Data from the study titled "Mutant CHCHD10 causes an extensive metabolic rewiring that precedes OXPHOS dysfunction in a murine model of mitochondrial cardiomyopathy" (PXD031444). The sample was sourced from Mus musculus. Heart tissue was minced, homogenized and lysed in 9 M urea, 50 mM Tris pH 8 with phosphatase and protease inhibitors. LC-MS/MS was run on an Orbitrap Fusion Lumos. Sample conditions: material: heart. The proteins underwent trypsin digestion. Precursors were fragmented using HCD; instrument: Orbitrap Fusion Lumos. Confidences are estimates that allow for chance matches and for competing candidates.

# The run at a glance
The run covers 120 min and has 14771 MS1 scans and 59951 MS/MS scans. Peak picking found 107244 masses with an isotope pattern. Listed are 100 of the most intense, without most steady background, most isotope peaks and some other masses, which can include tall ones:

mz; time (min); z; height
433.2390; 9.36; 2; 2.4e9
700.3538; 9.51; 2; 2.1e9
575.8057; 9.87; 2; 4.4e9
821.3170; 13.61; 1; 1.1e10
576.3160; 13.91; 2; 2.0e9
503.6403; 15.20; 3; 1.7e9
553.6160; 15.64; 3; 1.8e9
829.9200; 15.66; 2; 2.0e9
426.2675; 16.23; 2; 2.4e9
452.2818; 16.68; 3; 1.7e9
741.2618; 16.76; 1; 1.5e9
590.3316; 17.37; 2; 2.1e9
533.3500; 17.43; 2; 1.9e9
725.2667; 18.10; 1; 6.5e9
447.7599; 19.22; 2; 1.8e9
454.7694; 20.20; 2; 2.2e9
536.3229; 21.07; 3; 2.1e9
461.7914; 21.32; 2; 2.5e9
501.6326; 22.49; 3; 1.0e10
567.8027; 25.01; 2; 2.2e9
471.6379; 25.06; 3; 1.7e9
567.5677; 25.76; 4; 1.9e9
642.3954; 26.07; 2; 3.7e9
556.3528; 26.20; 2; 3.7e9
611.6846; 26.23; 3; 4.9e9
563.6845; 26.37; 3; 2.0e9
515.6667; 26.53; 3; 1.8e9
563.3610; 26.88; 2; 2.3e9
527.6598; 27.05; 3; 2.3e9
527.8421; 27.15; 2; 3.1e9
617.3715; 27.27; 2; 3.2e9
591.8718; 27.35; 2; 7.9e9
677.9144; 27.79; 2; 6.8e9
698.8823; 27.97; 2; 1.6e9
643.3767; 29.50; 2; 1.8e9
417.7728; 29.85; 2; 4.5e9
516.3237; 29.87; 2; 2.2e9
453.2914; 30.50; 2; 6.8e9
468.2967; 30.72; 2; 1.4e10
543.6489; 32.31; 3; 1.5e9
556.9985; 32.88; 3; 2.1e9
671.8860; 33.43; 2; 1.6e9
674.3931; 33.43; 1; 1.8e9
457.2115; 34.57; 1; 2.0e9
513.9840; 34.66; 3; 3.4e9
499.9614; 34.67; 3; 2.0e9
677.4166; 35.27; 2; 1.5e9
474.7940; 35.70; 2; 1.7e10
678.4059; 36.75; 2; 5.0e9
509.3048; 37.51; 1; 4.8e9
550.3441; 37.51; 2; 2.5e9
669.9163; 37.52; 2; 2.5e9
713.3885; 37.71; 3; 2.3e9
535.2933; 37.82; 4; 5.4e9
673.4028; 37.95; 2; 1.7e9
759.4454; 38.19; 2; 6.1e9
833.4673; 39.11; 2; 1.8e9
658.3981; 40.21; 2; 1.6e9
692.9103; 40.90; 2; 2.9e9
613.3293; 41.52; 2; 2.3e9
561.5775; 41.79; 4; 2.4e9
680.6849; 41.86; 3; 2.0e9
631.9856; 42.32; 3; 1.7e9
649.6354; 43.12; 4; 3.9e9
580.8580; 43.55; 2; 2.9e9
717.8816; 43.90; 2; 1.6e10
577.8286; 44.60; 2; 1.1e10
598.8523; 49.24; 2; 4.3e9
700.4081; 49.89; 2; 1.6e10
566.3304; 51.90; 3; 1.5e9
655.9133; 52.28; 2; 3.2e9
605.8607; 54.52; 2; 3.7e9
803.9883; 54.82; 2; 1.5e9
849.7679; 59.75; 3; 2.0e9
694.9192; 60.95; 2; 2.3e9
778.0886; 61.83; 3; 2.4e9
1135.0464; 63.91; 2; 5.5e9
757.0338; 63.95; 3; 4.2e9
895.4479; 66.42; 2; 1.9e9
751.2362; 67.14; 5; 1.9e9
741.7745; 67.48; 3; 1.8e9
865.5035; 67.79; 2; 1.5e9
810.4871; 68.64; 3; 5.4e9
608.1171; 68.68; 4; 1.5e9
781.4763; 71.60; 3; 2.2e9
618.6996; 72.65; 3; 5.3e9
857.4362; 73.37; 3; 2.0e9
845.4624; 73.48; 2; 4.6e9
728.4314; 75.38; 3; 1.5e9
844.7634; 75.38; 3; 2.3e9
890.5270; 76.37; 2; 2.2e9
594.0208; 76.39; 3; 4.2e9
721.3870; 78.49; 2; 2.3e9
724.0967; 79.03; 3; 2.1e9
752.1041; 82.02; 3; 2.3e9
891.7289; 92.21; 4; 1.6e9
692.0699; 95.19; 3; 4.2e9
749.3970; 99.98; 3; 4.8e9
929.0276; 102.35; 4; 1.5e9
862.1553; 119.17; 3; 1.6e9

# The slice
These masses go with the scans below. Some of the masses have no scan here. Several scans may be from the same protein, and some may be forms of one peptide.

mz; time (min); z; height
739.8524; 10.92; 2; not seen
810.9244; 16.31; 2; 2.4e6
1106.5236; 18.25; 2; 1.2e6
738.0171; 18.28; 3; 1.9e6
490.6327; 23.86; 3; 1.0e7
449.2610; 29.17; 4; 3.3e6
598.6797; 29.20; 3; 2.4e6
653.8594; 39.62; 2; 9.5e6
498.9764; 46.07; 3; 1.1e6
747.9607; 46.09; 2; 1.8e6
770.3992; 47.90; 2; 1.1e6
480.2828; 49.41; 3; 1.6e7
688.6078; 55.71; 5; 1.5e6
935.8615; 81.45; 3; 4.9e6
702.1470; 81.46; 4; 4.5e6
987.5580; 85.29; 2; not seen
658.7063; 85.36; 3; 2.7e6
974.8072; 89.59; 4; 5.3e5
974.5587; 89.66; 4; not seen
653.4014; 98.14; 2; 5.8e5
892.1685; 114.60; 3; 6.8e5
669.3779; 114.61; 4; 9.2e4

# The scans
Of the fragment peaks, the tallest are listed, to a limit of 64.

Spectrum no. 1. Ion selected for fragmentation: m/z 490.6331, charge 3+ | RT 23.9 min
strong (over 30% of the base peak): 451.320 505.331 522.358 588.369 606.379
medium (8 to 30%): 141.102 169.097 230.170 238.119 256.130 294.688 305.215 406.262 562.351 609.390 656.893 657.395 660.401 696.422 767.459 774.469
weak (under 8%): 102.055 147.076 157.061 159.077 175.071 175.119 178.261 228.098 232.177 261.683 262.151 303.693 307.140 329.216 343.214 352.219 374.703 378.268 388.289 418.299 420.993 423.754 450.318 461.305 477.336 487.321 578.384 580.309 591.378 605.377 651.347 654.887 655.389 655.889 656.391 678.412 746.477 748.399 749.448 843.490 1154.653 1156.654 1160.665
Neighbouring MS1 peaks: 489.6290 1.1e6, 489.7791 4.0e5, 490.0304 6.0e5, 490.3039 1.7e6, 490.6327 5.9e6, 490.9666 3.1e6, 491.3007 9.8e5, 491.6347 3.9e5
Peptide: (tmtpro)-TVTPASSAK(tmtpro) (0.99)
From: Dihydropyrimidinase-related protein 2 (Dpysl2, O08553)
What each peak is: internal PA-CO = 141.102 | internal SS-CO = 147.076 | internal SS-H2O = 157.061 | internal AS = 159.077 | internal PA = 169.097 | internal SS = 175.071 | internal PAS-H2O = 238.119 | internal PAS = 256.130 | y2++ = 261.683 | whole tag = 305.215 | a1 = 378.268 | b1 = 406.262 | y6-H2O++ = 423.754 | y1 = 451.320 | a2 = 477.336 | b2-H2O = 487.321 | b2 = 505.331 | y2 = 522.358 | a3 = 578.384 | b3-H2O = 588.369 | y3-H2O = 591.378 | b3 = 606.379 | y3 = 609.390 | y4-H2O = 678.412 | y4 = 696.422 | a5 = 746.477 | y5-H2O = 749.448 | y5 = 767.459 | b5 = 774.469 | b6-H2O = 843.490

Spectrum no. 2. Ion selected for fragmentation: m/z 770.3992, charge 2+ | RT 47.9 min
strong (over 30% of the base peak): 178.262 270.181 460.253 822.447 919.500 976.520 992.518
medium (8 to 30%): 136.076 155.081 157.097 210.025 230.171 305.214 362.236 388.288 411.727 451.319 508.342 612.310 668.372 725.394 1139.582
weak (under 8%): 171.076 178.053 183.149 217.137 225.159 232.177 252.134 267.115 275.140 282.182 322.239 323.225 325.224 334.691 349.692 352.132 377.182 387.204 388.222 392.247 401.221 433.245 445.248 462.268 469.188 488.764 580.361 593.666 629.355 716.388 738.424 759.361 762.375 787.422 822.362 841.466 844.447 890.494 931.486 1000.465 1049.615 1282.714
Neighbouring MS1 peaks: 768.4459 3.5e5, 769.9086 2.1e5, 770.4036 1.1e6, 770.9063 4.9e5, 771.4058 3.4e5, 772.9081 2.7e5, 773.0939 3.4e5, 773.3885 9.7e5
Peptide: GVLMYGPPGC(cam)GK(tmtpro) (0.90)
From: 26S proteasome regulatory subunit 6B (Psmc4, P54775)
What each peak is: imm Y = 136.076 | internal GP = 155.081 | b2 = 157.097 | internal GPP = 252.134 | b3 = 270.181 | whole tag = 305.214 | internal MYG = 352.132 | b4 = 401.221 | y1 = 451.319 | y6++ = 460.253 | internal PPGC(cam)G = 469.188 | y7++ = 488.764 | y2 = 508.342 | y3 = 668.372 | y4 = 725.394 | y5 = 822.447 | y6 = 919.500 | y7 = 976.520 | y8 = 1139.582

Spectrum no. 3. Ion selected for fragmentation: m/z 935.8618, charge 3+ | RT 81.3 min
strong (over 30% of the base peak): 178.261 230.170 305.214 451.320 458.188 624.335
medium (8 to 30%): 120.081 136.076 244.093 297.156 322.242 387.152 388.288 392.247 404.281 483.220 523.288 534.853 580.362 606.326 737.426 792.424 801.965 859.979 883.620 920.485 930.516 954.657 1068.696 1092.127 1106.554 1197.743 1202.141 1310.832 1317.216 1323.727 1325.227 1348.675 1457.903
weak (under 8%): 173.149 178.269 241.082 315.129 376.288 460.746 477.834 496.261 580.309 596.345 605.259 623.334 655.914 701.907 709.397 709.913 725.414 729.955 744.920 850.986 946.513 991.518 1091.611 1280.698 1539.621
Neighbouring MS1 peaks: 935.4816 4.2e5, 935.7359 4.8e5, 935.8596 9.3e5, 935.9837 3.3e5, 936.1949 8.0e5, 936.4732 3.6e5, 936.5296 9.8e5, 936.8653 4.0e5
Peptide: (tmtpro)-SMTPAQADLEFLENAK(tmtpro)K(tmtpro) (0.99)
From: Protein 4.1 (Epb41, P48193)
What each peak is: imm F = 120.081 | internal PAQ = 297.156 | whole tag = 305.214 | internal QAD = 315.129 | b1 = 392.247 | y1 = 451.320 | y3++ = 477.834 | internal PAQAD = 483.220 | b2 = 523.288 | y4++ = 534.853 | a3 = 596.345 | b3-H2O = 606.326 | b3 = 624.335 | y6++ = 655.914 | b5 = 792.424 | y2 = 883.620 | b6 = 920.485 | y3 = 954.657 | b7 = 991.518 | y4 = 1068.696 | y14++ = 1091.611 | b8 = 1106.554 | y5 = 1197.743 | y6 = 1310.832 | b10 = 1348.675 | y7 = 1457.903

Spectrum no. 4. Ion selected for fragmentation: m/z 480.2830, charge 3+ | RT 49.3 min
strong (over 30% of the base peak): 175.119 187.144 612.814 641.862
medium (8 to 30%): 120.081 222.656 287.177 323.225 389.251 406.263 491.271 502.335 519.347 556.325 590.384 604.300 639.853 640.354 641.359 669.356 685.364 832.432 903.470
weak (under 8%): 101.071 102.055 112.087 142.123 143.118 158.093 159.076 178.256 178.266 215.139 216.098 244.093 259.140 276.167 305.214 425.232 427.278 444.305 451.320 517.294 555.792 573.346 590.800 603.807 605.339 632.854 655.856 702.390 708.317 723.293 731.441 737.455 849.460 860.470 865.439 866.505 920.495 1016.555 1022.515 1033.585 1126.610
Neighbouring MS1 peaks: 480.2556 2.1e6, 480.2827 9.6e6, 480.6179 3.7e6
Peptide: (tmtpro)-TLAFEELRR (0.99)
From: Eukaryotic translation initiation factor 4 gamma 1 (Eif4g1, Q6NZJ6)
What each peak is: imm E = 102.055 | imm R-NH3 = 112.087 | imm F = 120.081 | y1-NH3 = 158.093 | y1 = 175.119 | y3++ = 222.656 | y4++ = 287.177 | whole tag = 305.214 | b1 = 406.263 | y6++ = 425.232 | y3-NH3 = 427.278 | y3 = 444.305 | y8++ = 517.294 | b2 = 519.347 | y4-NH3 = 556.325 | y4 = 573.346 | b3 = 590.384 | y5-NH3 = 685.364 | y5 = 702.390 | b4 = 737.455 | y6-NH3 = 832.432 | y6 = 849.460 | y7-NH3 = 903.470 | y7 = 920.495 | y8-NH3 = 1016.555 | y8 = 1033.585

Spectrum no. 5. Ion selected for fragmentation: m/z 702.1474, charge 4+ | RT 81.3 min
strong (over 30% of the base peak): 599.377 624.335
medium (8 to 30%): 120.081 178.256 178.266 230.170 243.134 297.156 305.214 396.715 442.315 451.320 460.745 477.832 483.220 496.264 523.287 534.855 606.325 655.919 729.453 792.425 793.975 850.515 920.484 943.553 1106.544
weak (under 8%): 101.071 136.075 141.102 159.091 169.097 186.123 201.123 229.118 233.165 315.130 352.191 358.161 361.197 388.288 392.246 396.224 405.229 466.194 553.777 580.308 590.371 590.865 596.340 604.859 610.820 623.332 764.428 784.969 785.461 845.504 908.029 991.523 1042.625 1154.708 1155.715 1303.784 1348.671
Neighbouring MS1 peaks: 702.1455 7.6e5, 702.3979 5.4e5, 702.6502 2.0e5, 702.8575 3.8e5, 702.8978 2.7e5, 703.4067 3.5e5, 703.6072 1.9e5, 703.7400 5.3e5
The same neutral mass as scan 3, at another charge and at about the same time. The peaks in common include that scan's b6, b7, b8, b10, y1, y3++, y4++ and y6++.
Peptide: (tmtpro)-SMTPAQADLEFLENAK(tmtpro)K(tmtpro) (0.99)
From: Protein 4.1 (Epb41, P48193)
What each peak is: imm Q = 101.071 | imm F = 120.081 | internal PA-CO = 141.102 | internal PA = 169.097 | internal DL-CO = 201.123 | internal DL = 229.118 | internal LE = 243.134 | internal PAQ = 297.156 | whole tag = 305.214 | internal QAD = 315.130 | internal DLE = 358.161 | b1 = 392.246 | y2++ = 442.315 | y1 = 451.320 | y3++ = 477.832 | internal PAQAD = 483.220 | b2 = 523.287 | y4++ = 534.855 | y5-H2O++ = 590.371 | y5-NH3++ = 590.865 | a3 = 596.340 | y5++ = 599.377 | b3-H2O = 606.325 | b3 = 624.335 | y6++ = 655.919 | y7++ = 729.453 | a5 = 764.428 | y8-H2O++ = 784.969 | y8-NH3++ = 785.461 | b5 = 792.425 | y8++ = 793.975 | y9++ = 850.515 | y10++ = 908.029 | b6 = 920.484 | y11++ = 943.553 | b7 = 991.523 | b8 = 1106.544 | b10 = 1348.671

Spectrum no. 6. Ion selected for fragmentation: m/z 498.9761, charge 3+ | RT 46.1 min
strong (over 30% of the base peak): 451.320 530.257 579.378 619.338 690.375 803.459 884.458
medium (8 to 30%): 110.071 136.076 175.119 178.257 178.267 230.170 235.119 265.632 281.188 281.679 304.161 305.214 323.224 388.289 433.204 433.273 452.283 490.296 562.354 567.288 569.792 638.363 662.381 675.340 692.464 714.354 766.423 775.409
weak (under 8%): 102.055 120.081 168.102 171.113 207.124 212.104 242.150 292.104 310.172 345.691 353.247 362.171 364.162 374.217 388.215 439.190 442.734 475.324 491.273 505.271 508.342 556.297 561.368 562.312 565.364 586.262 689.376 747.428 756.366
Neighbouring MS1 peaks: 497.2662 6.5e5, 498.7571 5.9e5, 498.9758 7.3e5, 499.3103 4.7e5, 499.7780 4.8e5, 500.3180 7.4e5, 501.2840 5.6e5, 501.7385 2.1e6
Peptide: (tmtpro)-QGEALLQK(tmtpro) (0.99)
From: 5'-3' exonuclease PLD4 (Pld4, Q8BG07)
What each peak is: imm E = 102.055 | internal LQ = 242.150 | y2-NH3++ = 281.679 | whole tag = 305.214 | b1 = 433.273 | y1 = 451.320 | b2 = 490.296 | y2-H2O = 561.368 | y2-NH3 = 562.354 | y2 = 579.378 | b3 = 619.338 | a4 = 662.381 | b4 = 690.375 | y3 = 692.464 | b5 = 803.459

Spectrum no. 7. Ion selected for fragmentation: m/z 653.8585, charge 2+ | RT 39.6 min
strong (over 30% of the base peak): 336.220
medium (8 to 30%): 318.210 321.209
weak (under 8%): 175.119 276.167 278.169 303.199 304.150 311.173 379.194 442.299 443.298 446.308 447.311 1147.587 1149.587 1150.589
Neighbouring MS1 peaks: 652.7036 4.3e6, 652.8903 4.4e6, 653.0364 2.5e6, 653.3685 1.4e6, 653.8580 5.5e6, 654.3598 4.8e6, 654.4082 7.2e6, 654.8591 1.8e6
Peptide: (tmtpro)-LGC(cam)PLGETR (0.90)
From: Insulin-like growth factor-binding protein 7 (Igfbp7, Q61581)
What each peak is: y1 = 175.119 | y2 = 276.167

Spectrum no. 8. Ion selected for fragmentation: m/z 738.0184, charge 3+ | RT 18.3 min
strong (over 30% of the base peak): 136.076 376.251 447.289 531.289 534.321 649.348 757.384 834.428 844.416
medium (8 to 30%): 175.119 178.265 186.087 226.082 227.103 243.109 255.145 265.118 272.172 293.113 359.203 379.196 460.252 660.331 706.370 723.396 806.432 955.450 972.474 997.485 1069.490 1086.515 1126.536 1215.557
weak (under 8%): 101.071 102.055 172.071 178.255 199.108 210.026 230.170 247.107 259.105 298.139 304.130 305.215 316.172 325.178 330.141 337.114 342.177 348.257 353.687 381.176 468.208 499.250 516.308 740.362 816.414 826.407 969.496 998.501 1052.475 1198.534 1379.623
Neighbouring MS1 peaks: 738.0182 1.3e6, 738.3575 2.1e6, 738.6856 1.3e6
Peptide: (tmtpro)-AASDGQYENQSPEATSPR (0.99)
From: Tensin-1 (Tns1, E9Q0S6)
What each peak is: imm Q = 101.071 | imm E = 102.055 | imm Y = 136.076 | y1 = 175.119 | internal GQ = 186.087 | internal PE-CO = 199.108 | internal PE = 227.103 | internal NQ = 243.109 | y2-NH3 = 255.145 | internal YE-CO = 265.118 | y2 = 272.172 | internal YE = 293.113 | internal PEA = 298.139 | whole tag = 305.215 | internal NQS = 330.141 | y3-NH3 = 342.177 | a1 = 348.257 | y3 = 359.203 | b1 = 376.251 | y7++ = 379.196 | b2 = 447.289 | y4 = 460.252 | b3-H2O = 516.308 | y5 = 531.289 | b3 = 534.321 | b4 = 649.348 | y6 = 660.331 | b5 = 706.370 | y7-NH3 = 740.362 | y7 = 757.384 | a6 = 806.432 | b6-H2O = 816.414 | y8-H2O = 826.407 | b6 = 834.428 | y8 = 844.416 | y9-NH3 = 955.450 | a7 = 969.496 | y9 = 972.474 | b7 = 997.485 | y10-NH3 = 1069.490 | y10 = 1086.515 | b8 = 1126.536 | y11-NH3 = 1198.534 | y11 = 1215.557

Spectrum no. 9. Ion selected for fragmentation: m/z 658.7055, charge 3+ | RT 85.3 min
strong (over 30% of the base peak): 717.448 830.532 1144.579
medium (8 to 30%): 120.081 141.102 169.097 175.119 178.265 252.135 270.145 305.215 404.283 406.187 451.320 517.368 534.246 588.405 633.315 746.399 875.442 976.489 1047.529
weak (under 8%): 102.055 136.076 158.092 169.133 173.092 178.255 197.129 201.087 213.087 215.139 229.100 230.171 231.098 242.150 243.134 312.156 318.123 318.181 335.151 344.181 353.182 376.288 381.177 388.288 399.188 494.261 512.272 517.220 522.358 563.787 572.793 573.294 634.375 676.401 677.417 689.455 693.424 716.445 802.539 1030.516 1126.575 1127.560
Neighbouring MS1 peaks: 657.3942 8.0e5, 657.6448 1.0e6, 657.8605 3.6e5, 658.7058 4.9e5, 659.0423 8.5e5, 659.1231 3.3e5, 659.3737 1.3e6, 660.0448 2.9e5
Peptide: (tmtpro)-VLAELPATELVQAC(cam)R (0.99)
From: F-box only protein 2 (Fbxo2, Q80UW2)
What each peak is: imm E = 102.055 | internal PA-CO = 141.102 | y1-NH3 = 158.092 | internal PA = 169.097 | internal AT = 173.092 | y1 = 175.119 | internal AE = 201.087 | internal TE-H2O = 213.087 | internal EL-CO = 215.139 | internal TE = 231.098 | internal EL = 243.134 | internal PAT-H2O = 252.135 | internal PAT = 270.145 | whole tag = 305.215 | y2-NH3 = 318.123 | y2 = 335.151 | internal TEL = 344.181 | a1 = 376.288 | internal PATE = 399.188 | b1 = 404.283 | y3 = 406.187 | internal PATEL = 512.272 | y4-NH3 = 517.220 | b2 = 517.368 | y4 = 534.246 | y10-H2O++ = 563.787 | y10++ = 572.793 | y10++ isotope = 573.294 | b3 = 588.405 | y5 = 633.315 | a4 = 689.455 | b4 = 717.448 | y6 = 746.399 | a5 = 802.539 | b5 = 830.532 | y7 = 875.442 | y8 = 976.489 | y9 = 1047.529 | y10-H2O = 1126.575 | y10-NH3 = 1127.560 | y10 = 1144.579

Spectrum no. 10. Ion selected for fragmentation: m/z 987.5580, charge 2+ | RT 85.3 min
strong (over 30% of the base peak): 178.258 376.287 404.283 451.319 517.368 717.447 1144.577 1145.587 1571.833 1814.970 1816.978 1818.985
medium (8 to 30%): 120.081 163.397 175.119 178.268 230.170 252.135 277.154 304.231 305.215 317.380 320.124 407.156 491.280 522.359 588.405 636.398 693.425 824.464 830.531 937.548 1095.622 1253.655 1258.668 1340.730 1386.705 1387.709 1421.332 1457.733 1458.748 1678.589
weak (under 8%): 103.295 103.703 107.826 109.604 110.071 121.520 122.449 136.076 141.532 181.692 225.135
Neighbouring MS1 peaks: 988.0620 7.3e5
The same neutral mass as scan 9, in a different charge state and at about the same time. Shared peaks include scan 9's b1, b2, b3, b4, b5, y1 and y10.
Peptide: (tmtpro)-VLAELPATELVQAC(cam)R (0.90)
From: F-box only protein 2 (Fbxo2, Q80UW2)
What each peak is: y1 = 175.119 | whole tag = 305.215 | a1 = 376.287 | b1 = 404.283 | b2 = 517.368 | b3 = 588.405 | b4 = 717.447 | b5 = 830.531 | y10 = 1144.577 | y10 isotope = 1145.587 | y12 = 1386.705 | y13 = 1457.733

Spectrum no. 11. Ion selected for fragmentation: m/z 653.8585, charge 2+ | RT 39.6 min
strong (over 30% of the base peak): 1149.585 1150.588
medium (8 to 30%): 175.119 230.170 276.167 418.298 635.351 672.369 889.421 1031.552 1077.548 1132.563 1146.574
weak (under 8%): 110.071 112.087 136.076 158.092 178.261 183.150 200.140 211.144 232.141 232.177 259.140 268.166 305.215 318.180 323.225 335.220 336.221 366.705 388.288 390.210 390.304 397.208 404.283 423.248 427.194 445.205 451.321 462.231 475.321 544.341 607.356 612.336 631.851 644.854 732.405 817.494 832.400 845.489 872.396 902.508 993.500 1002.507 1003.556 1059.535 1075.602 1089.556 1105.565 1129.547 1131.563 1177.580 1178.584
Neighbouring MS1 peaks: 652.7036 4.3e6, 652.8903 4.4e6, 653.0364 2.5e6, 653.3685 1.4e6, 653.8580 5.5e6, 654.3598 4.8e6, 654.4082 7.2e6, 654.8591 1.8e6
Peptide: (tmtpro)-LGC(cam)PLGETR (0.99)
From: Insulin-like growth factor-binding protein 7 (Igfbp7, Q61581)
What each peak is: imm R-NH3 = 112.087 | y1-NH3 = 158.092 | y1 = 175.119 | y2-NH3 = 259.140 | internal PLG = 268.166 | y2 = 276.167 | whole tag = 305.215 | a1 = 390.304 | internal PLGE = 397.208 | b1 = 418.298 | y4 = 462.231 | b2 = 475.321 | a3 = 607.356 | b3 = 635.351 | precursor-H2O++ = 644.854 | y6 = 672.369 | b4 = 732.405 | a5 = 817.494 | y7 = 832.400 | b5 = 845.489 | y8-NH3 = 872.396 | y8 = 889.421 | b6 = 902.508 | a7 = 1003.556 | b7 = 1031.552

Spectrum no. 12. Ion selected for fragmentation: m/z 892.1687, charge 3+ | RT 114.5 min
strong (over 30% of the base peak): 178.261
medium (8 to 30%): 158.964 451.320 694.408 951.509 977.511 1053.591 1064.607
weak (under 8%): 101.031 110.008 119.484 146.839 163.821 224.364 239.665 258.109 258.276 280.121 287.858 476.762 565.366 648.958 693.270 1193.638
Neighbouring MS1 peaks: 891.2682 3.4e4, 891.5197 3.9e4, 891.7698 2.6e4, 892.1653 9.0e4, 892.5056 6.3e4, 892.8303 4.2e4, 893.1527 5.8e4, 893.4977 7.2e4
Peptide: (tmtpro)-FLEQELETITIPDVYGAK(tmtpro) (0.90)
From: Phospholipid transfer protein (Pltp, P55065)
What each peak is: y1 = 451.320 | b2 = 565.366 | b3 = 694.408 | b5 = 951.509 | y7 = 1053.591 | b7 = 1193.638

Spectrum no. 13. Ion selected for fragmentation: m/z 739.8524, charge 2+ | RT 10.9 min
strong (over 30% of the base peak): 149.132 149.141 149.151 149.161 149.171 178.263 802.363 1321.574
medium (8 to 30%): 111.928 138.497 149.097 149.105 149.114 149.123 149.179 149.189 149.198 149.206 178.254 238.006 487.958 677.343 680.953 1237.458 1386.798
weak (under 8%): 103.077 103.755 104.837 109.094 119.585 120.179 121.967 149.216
Peptide: (tmtpro)-GEGEPC(cam)GGGAAGR (0.60)
From: Insulin-like growth factor-binding protein 7 (Igfbp7, Q61581), if the peptide is right
What each peak is: b4 = 677.343 | y9 = 802.363

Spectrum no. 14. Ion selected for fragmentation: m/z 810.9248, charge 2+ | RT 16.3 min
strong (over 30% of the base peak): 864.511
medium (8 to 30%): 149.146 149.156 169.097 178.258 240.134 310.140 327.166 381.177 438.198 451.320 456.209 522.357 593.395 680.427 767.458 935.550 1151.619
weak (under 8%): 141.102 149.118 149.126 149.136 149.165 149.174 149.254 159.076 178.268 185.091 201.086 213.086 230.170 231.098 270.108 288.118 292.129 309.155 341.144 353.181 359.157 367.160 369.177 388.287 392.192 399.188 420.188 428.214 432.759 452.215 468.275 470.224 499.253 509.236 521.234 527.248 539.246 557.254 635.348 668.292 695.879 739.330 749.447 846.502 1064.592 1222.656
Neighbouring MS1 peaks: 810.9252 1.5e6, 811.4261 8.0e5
Peptide: ETPAASEAPSSAAK(tmtpro) (0.99)
From: Brain acid soluble protein 1 (Basp1, Q91XV3)
What each peak is: internal PA-CO = 141.102 | internal AS = 159.076 | internal PA = 169.097 | internal PS = 185.091 | internal EA = 201.086 | b2-H2O = 213.086 | b2 = 231.098 | internal PAA = 240.134 | internal ASE-H2O = 270.108 | internal ASE = 288.118 | b3-H2O = 310.140 | internal PAAS = 327.166 | internal AASE = 359.157 | b4-H2O = 381.177 | b4 = 399.188 | y1 = 451.320 | b5-H2O = 452.215 | internal PAASE = 456.209 | y7++ = 468.275 | b5 = 470.224 | y2 = 522.357 | internal PAASEA = 527.248 | b6-H2O = 539.246 | b6 = 557.254 | y3 = 593.395 | b7-H2O = 668.292 | y4 = 680.427 | y12++ = 695.879 | b8-H2O = 739.330 | y5-H2O = 749.447 | y5 = 767.458 | y6-H2O = 846.502 | y6 = 864.511 | y7 = 935.550 | y8 = 1064.592 | y9 = 1151.619 | y10 = 1222.656

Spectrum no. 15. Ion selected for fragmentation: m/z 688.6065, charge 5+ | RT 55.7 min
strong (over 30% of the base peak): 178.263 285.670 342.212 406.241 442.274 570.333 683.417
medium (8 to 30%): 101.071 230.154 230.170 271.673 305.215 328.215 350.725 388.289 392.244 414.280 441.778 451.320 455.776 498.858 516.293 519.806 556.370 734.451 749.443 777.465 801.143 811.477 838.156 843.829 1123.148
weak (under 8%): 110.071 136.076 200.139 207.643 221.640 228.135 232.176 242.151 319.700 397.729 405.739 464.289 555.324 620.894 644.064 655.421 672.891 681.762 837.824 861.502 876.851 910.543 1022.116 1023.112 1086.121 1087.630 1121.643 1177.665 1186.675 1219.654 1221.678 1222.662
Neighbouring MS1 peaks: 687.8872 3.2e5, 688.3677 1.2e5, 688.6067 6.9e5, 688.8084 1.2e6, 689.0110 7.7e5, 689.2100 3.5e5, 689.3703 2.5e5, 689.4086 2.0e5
Peptide: (tmtpro)-HQLQVQAESALK(tmtpro)EQEDLK(tmtpro)K(tmtpro) (0.99)
From: Early endosome antigen 1 (Eea1, Q8BL66)
What each peak is: imm Q = 101.071 | imm H = 110.071 | internal QV-CO = 200.139 | b1++ = 221.640 | internal QV = 228.135 | internal QL = 242.151 | b2++ = 285.670 | whole tag = 305.215 | b3++ = 342.212 | b4-NH3++ = 397.729 | b4++ = 406.241 | a1 = 414.280 | b1 = 442.274 | y1 = 451.320 | b5++ = 455.776 | y3++ = 498.858 | b6++ = 519.806 | b7++ = 555.324 | y4++ = 556.370 | b2 = 570.333 | y5++ = 620.894 | y8+++ = 644.064 | a3 = 655.421 | y9+++ = 681.762 | b3 = 683.417 | y11+++ = 734.451 | y7++ = 749.443 | y12+++ = 777.465 | y13+++ = 801.143 | b4 = 811.477 | y14+++ = 843.829 | y15+++ = 876.851 | b5 = 910.543

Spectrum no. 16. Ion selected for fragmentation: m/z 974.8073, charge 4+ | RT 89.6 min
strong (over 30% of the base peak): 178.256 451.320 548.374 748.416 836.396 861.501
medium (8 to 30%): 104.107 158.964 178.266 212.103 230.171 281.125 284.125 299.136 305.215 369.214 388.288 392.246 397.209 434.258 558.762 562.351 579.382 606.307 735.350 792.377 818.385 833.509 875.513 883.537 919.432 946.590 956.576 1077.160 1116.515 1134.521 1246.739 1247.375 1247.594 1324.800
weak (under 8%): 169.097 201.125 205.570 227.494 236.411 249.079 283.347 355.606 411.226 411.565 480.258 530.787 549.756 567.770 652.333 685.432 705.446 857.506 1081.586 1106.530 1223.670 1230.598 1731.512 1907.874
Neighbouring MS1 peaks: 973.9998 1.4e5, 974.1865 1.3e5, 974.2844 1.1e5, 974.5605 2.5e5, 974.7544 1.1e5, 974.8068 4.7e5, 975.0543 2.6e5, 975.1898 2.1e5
Peptide: (tmtpro)-EGDETPNSIPADIVFVIK(tmtpro)DK(tmtpro)EHPK(tmtpro) with an M+1 precursor (0.90)
From: DnaJ homolog subfamily B member 4 (Dnajb4, Q9D832)
What each peak is: internal PNS-H2O = 281.125 | internal PAD = 284.125 | internal PNS = 299.136 | whole tag = 305.215 | internal SIPA = 369.214 | internal IPAD = 397.209 | b1 = 434.258 | y1 = 451.320 | y2 = 548.374 | b3 = 606.307 | y3 = 685.432 | b4 = 735.350 | b5-H2O = 818.385 | b5 = 836.396 | y15+++ = 883.537 | y10++ = 1077.160 | a8 = 1106.530 | b8-H2O = 1116.515 | b8 = 1134.521 | b9 = 1247.594 | y15++ = 1324.800

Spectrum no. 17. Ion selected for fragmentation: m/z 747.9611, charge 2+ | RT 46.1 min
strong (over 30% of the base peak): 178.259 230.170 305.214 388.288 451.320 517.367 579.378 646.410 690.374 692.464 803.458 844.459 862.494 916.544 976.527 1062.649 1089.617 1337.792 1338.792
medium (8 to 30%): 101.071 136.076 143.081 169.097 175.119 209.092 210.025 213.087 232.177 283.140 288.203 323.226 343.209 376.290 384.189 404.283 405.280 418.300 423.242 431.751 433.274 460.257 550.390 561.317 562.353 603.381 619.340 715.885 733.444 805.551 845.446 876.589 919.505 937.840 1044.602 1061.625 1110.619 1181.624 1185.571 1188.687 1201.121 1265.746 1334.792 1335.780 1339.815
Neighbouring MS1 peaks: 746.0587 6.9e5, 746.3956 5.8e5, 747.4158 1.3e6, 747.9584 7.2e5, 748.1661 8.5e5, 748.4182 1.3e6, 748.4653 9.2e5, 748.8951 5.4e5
Same neutral mass as scan 6, in a different charge state and at about the same time. Shared peaks include that scan's b1, b3, b4, b5, y1, y2 and y3.
Peptide: (tmtpro)-QGEALLQK(tmtpro) (0.99)
From: 5'-3' exonuclease PLD4 (Pld4, Q8BG07)
What each peak is: imm Q = 101.071 | whole tag = 305.214 | a1 = 405.280 | b1 = 433.274 | y1 = 451.320 | y2-NH3 = 562.353 | y2 = 579.378 | b3 = 619.340 | b4 = 690.374 | y3 = 692.464 | b5 = 803.458 | y4 = 805.551 | y5 = 876.589 | b6 = 916.544 | b7 = 1044.602 | y7 = 1062.649

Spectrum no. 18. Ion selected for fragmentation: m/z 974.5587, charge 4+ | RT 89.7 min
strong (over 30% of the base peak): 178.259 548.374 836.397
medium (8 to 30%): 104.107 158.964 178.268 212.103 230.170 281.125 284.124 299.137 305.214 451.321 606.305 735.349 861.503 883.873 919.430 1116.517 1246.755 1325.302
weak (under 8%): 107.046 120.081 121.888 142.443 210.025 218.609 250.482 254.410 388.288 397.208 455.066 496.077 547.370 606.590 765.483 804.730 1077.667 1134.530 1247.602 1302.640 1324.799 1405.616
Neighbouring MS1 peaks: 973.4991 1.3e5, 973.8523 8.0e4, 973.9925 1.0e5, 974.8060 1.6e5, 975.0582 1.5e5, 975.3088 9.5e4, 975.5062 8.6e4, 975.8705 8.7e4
Peptide: (tmtpro)-EGDETPNSIPADIVFVIK(tmtpro)DK(tmtpro)EHPK(tmtpro) (0.90)
From: DnaJ homolog subfamily B member 4 (Dnajb4, Q9D832)
What each peak is: imm F = 120.081 | internal PNS-H2O = 281.125 | internal PAD = 284.124 | internal PNS = 299.137 | whole tag = 305.214 | internal IPAD = 397.208 | y1 = 451.321 | y2 = 548.374 | b3 = 606.305 | b4 = 735.349 | b5 = 836.397 | b8-H2O = 1116.517 | b8 = 1134.530 | b9 = 1247.602 | y15++ = 1324.799 | y15++ isotope = 1325.302

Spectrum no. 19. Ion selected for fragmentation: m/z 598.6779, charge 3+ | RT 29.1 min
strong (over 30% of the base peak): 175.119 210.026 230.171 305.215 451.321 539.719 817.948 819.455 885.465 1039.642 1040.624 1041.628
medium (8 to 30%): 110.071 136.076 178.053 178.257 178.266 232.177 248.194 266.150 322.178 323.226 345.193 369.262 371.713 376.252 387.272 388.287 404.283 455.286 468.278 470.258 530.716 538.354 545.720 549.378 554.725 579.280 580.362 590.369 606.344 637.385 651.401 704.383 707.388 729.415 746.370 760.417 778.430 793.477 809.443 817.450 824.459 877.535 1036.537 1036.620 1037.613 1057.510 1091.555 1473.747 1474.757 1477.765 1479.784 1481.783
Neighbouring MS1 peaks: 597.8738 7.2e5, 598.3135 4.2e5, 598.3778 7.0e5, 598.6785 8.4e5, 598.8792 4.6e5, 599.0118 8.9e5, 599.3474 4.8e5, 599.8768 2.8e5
Peptide: (tmtpro)-K(tmtpro)GDMTHELVR (0.99)
From: Tensin-1 (Tns1, E9Q0S6)
What each peak is: imm H = 110.071 | y1 = 175.119 | whole tag = 305.215 | b1++ = 369.262 | y3 = 387.272 | b3++ = 455.286 | b7++ = 704.383 | y7 = 885.465 | y9 = 1057.510

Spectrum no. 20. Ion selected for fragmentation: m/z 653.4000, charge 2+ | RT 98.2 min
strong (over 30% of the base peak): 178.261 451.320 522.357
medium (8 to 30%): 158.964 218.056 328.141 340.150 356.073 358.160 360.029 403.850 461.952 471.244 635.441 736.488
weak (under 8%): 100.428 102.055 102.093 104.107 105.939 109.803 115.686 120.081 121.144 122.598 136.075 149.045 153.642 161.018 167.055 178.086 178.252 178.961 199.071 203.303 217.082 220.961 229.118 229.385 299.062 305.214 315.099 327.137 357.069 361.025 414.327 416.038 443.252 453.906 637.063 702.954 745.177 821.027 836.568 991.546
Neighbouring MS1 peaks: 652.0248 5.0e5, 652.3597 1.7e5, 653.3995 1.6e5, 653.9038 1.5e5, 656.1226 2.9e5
Peptide: unassigned

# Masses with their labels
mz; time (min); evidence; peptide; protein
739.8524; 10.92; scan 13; (tmtpro)-GEGEPC(cam)GGGAAGR (uncertain); Igfbp7, if the peptide is right
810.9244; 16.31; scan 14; ETPAASEAPSSAAK(tmtpro); Basp1
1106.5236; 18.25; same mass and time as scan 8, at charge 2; (tmtpro)-AASDGQYENQSPEATSPR; Tns1
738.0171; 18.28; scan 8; (tmtpro)-AASDGQYENQSPEATSPR; Tns1
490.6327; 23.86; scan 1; (tmtpro)-TVTPASSAK(tmtpro); Dpysl2
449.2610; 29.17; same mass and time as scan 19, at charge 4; (tmtpro)-K(tmtpro)GDMTHELVR; Tns1
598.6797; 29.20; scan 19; (tmtpro)-K(tmtpro)GDMTHELVR; Tns1
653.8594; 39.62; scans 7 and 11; (tmtpro)-LGC(cam)PLGETR; Igfbp7
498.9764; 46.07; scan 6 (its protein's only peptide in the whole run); (tmtpro)-QGEALLQK(tmtpro); Pld4 (rests on one peptide)
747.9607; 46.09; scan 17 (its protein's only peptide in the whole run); (tmtpro)-QGEALLQK(tmtpro); Pld4 (rests on one peptide)
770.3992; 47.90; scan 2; GVLMYGPPGC(cam)GK(tmtpro); Psmc4
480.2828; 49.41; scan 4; (tmtpro)-TLAFEELRR; Eif4g1
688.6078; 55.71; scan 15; (tmtpro)-HQLQVQAESALK(tmtpro)EQEDLK(tmtpro)K(tmtpro); Eea1
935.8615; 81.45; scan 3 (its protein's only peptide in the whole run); (tmtpro)-SMTPAQADLEFLENAK(tmtpro)K(tmtpro); Epb41 (rests on one peptide)
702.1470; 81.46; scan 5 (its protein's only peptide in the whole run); (tmtpro)-SMTPAQADLEFLENAK(tmtpro)K(tmtpro); Epb41 (rests on one peptide)
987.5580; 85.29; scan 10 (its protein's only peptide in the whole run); (tmtpro)-VLAELPATELVQAC(cam)R; Fbxo2 (rests on one peptide)
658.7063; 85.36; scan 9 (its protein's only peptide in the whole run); (tmtpro)-VLAELPATELVQAC(cam)R; Fbxo2 (rests on one peptide)
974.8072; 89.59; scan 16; (tmtpro)-EGDETPNSIPADIVFVIK(tmtpro)DK(tmtpro)EHPK(tmtpro) with an M+1 precursor; Dnajb4
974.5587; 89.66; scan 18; (tmtpro)-EGDETPNSIPADIVFVIK(tmtpro)DK(tmtpro)EHPK(tmtpro); Dnajb4
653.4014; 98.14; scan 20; unknown; -
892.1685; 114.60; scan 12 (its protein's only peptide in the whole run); (tmtpro)-FLEQELETITIPDVYGAK(tmtpro); Pltp (rests on one peptide)
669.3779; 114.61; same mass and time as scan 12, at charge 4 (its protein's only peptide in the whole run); (tmtpro)-FLEQELETITIPDVYGAK(tmtpro); Pltp (rests on one peptide)

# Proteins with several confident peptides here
- Scans 8 and 19: 2 peptides of Tensin-1 (Tns1, E9Q0S6). These scans cover residues 1052-1069 and 1669-1678 of its 1888 residues.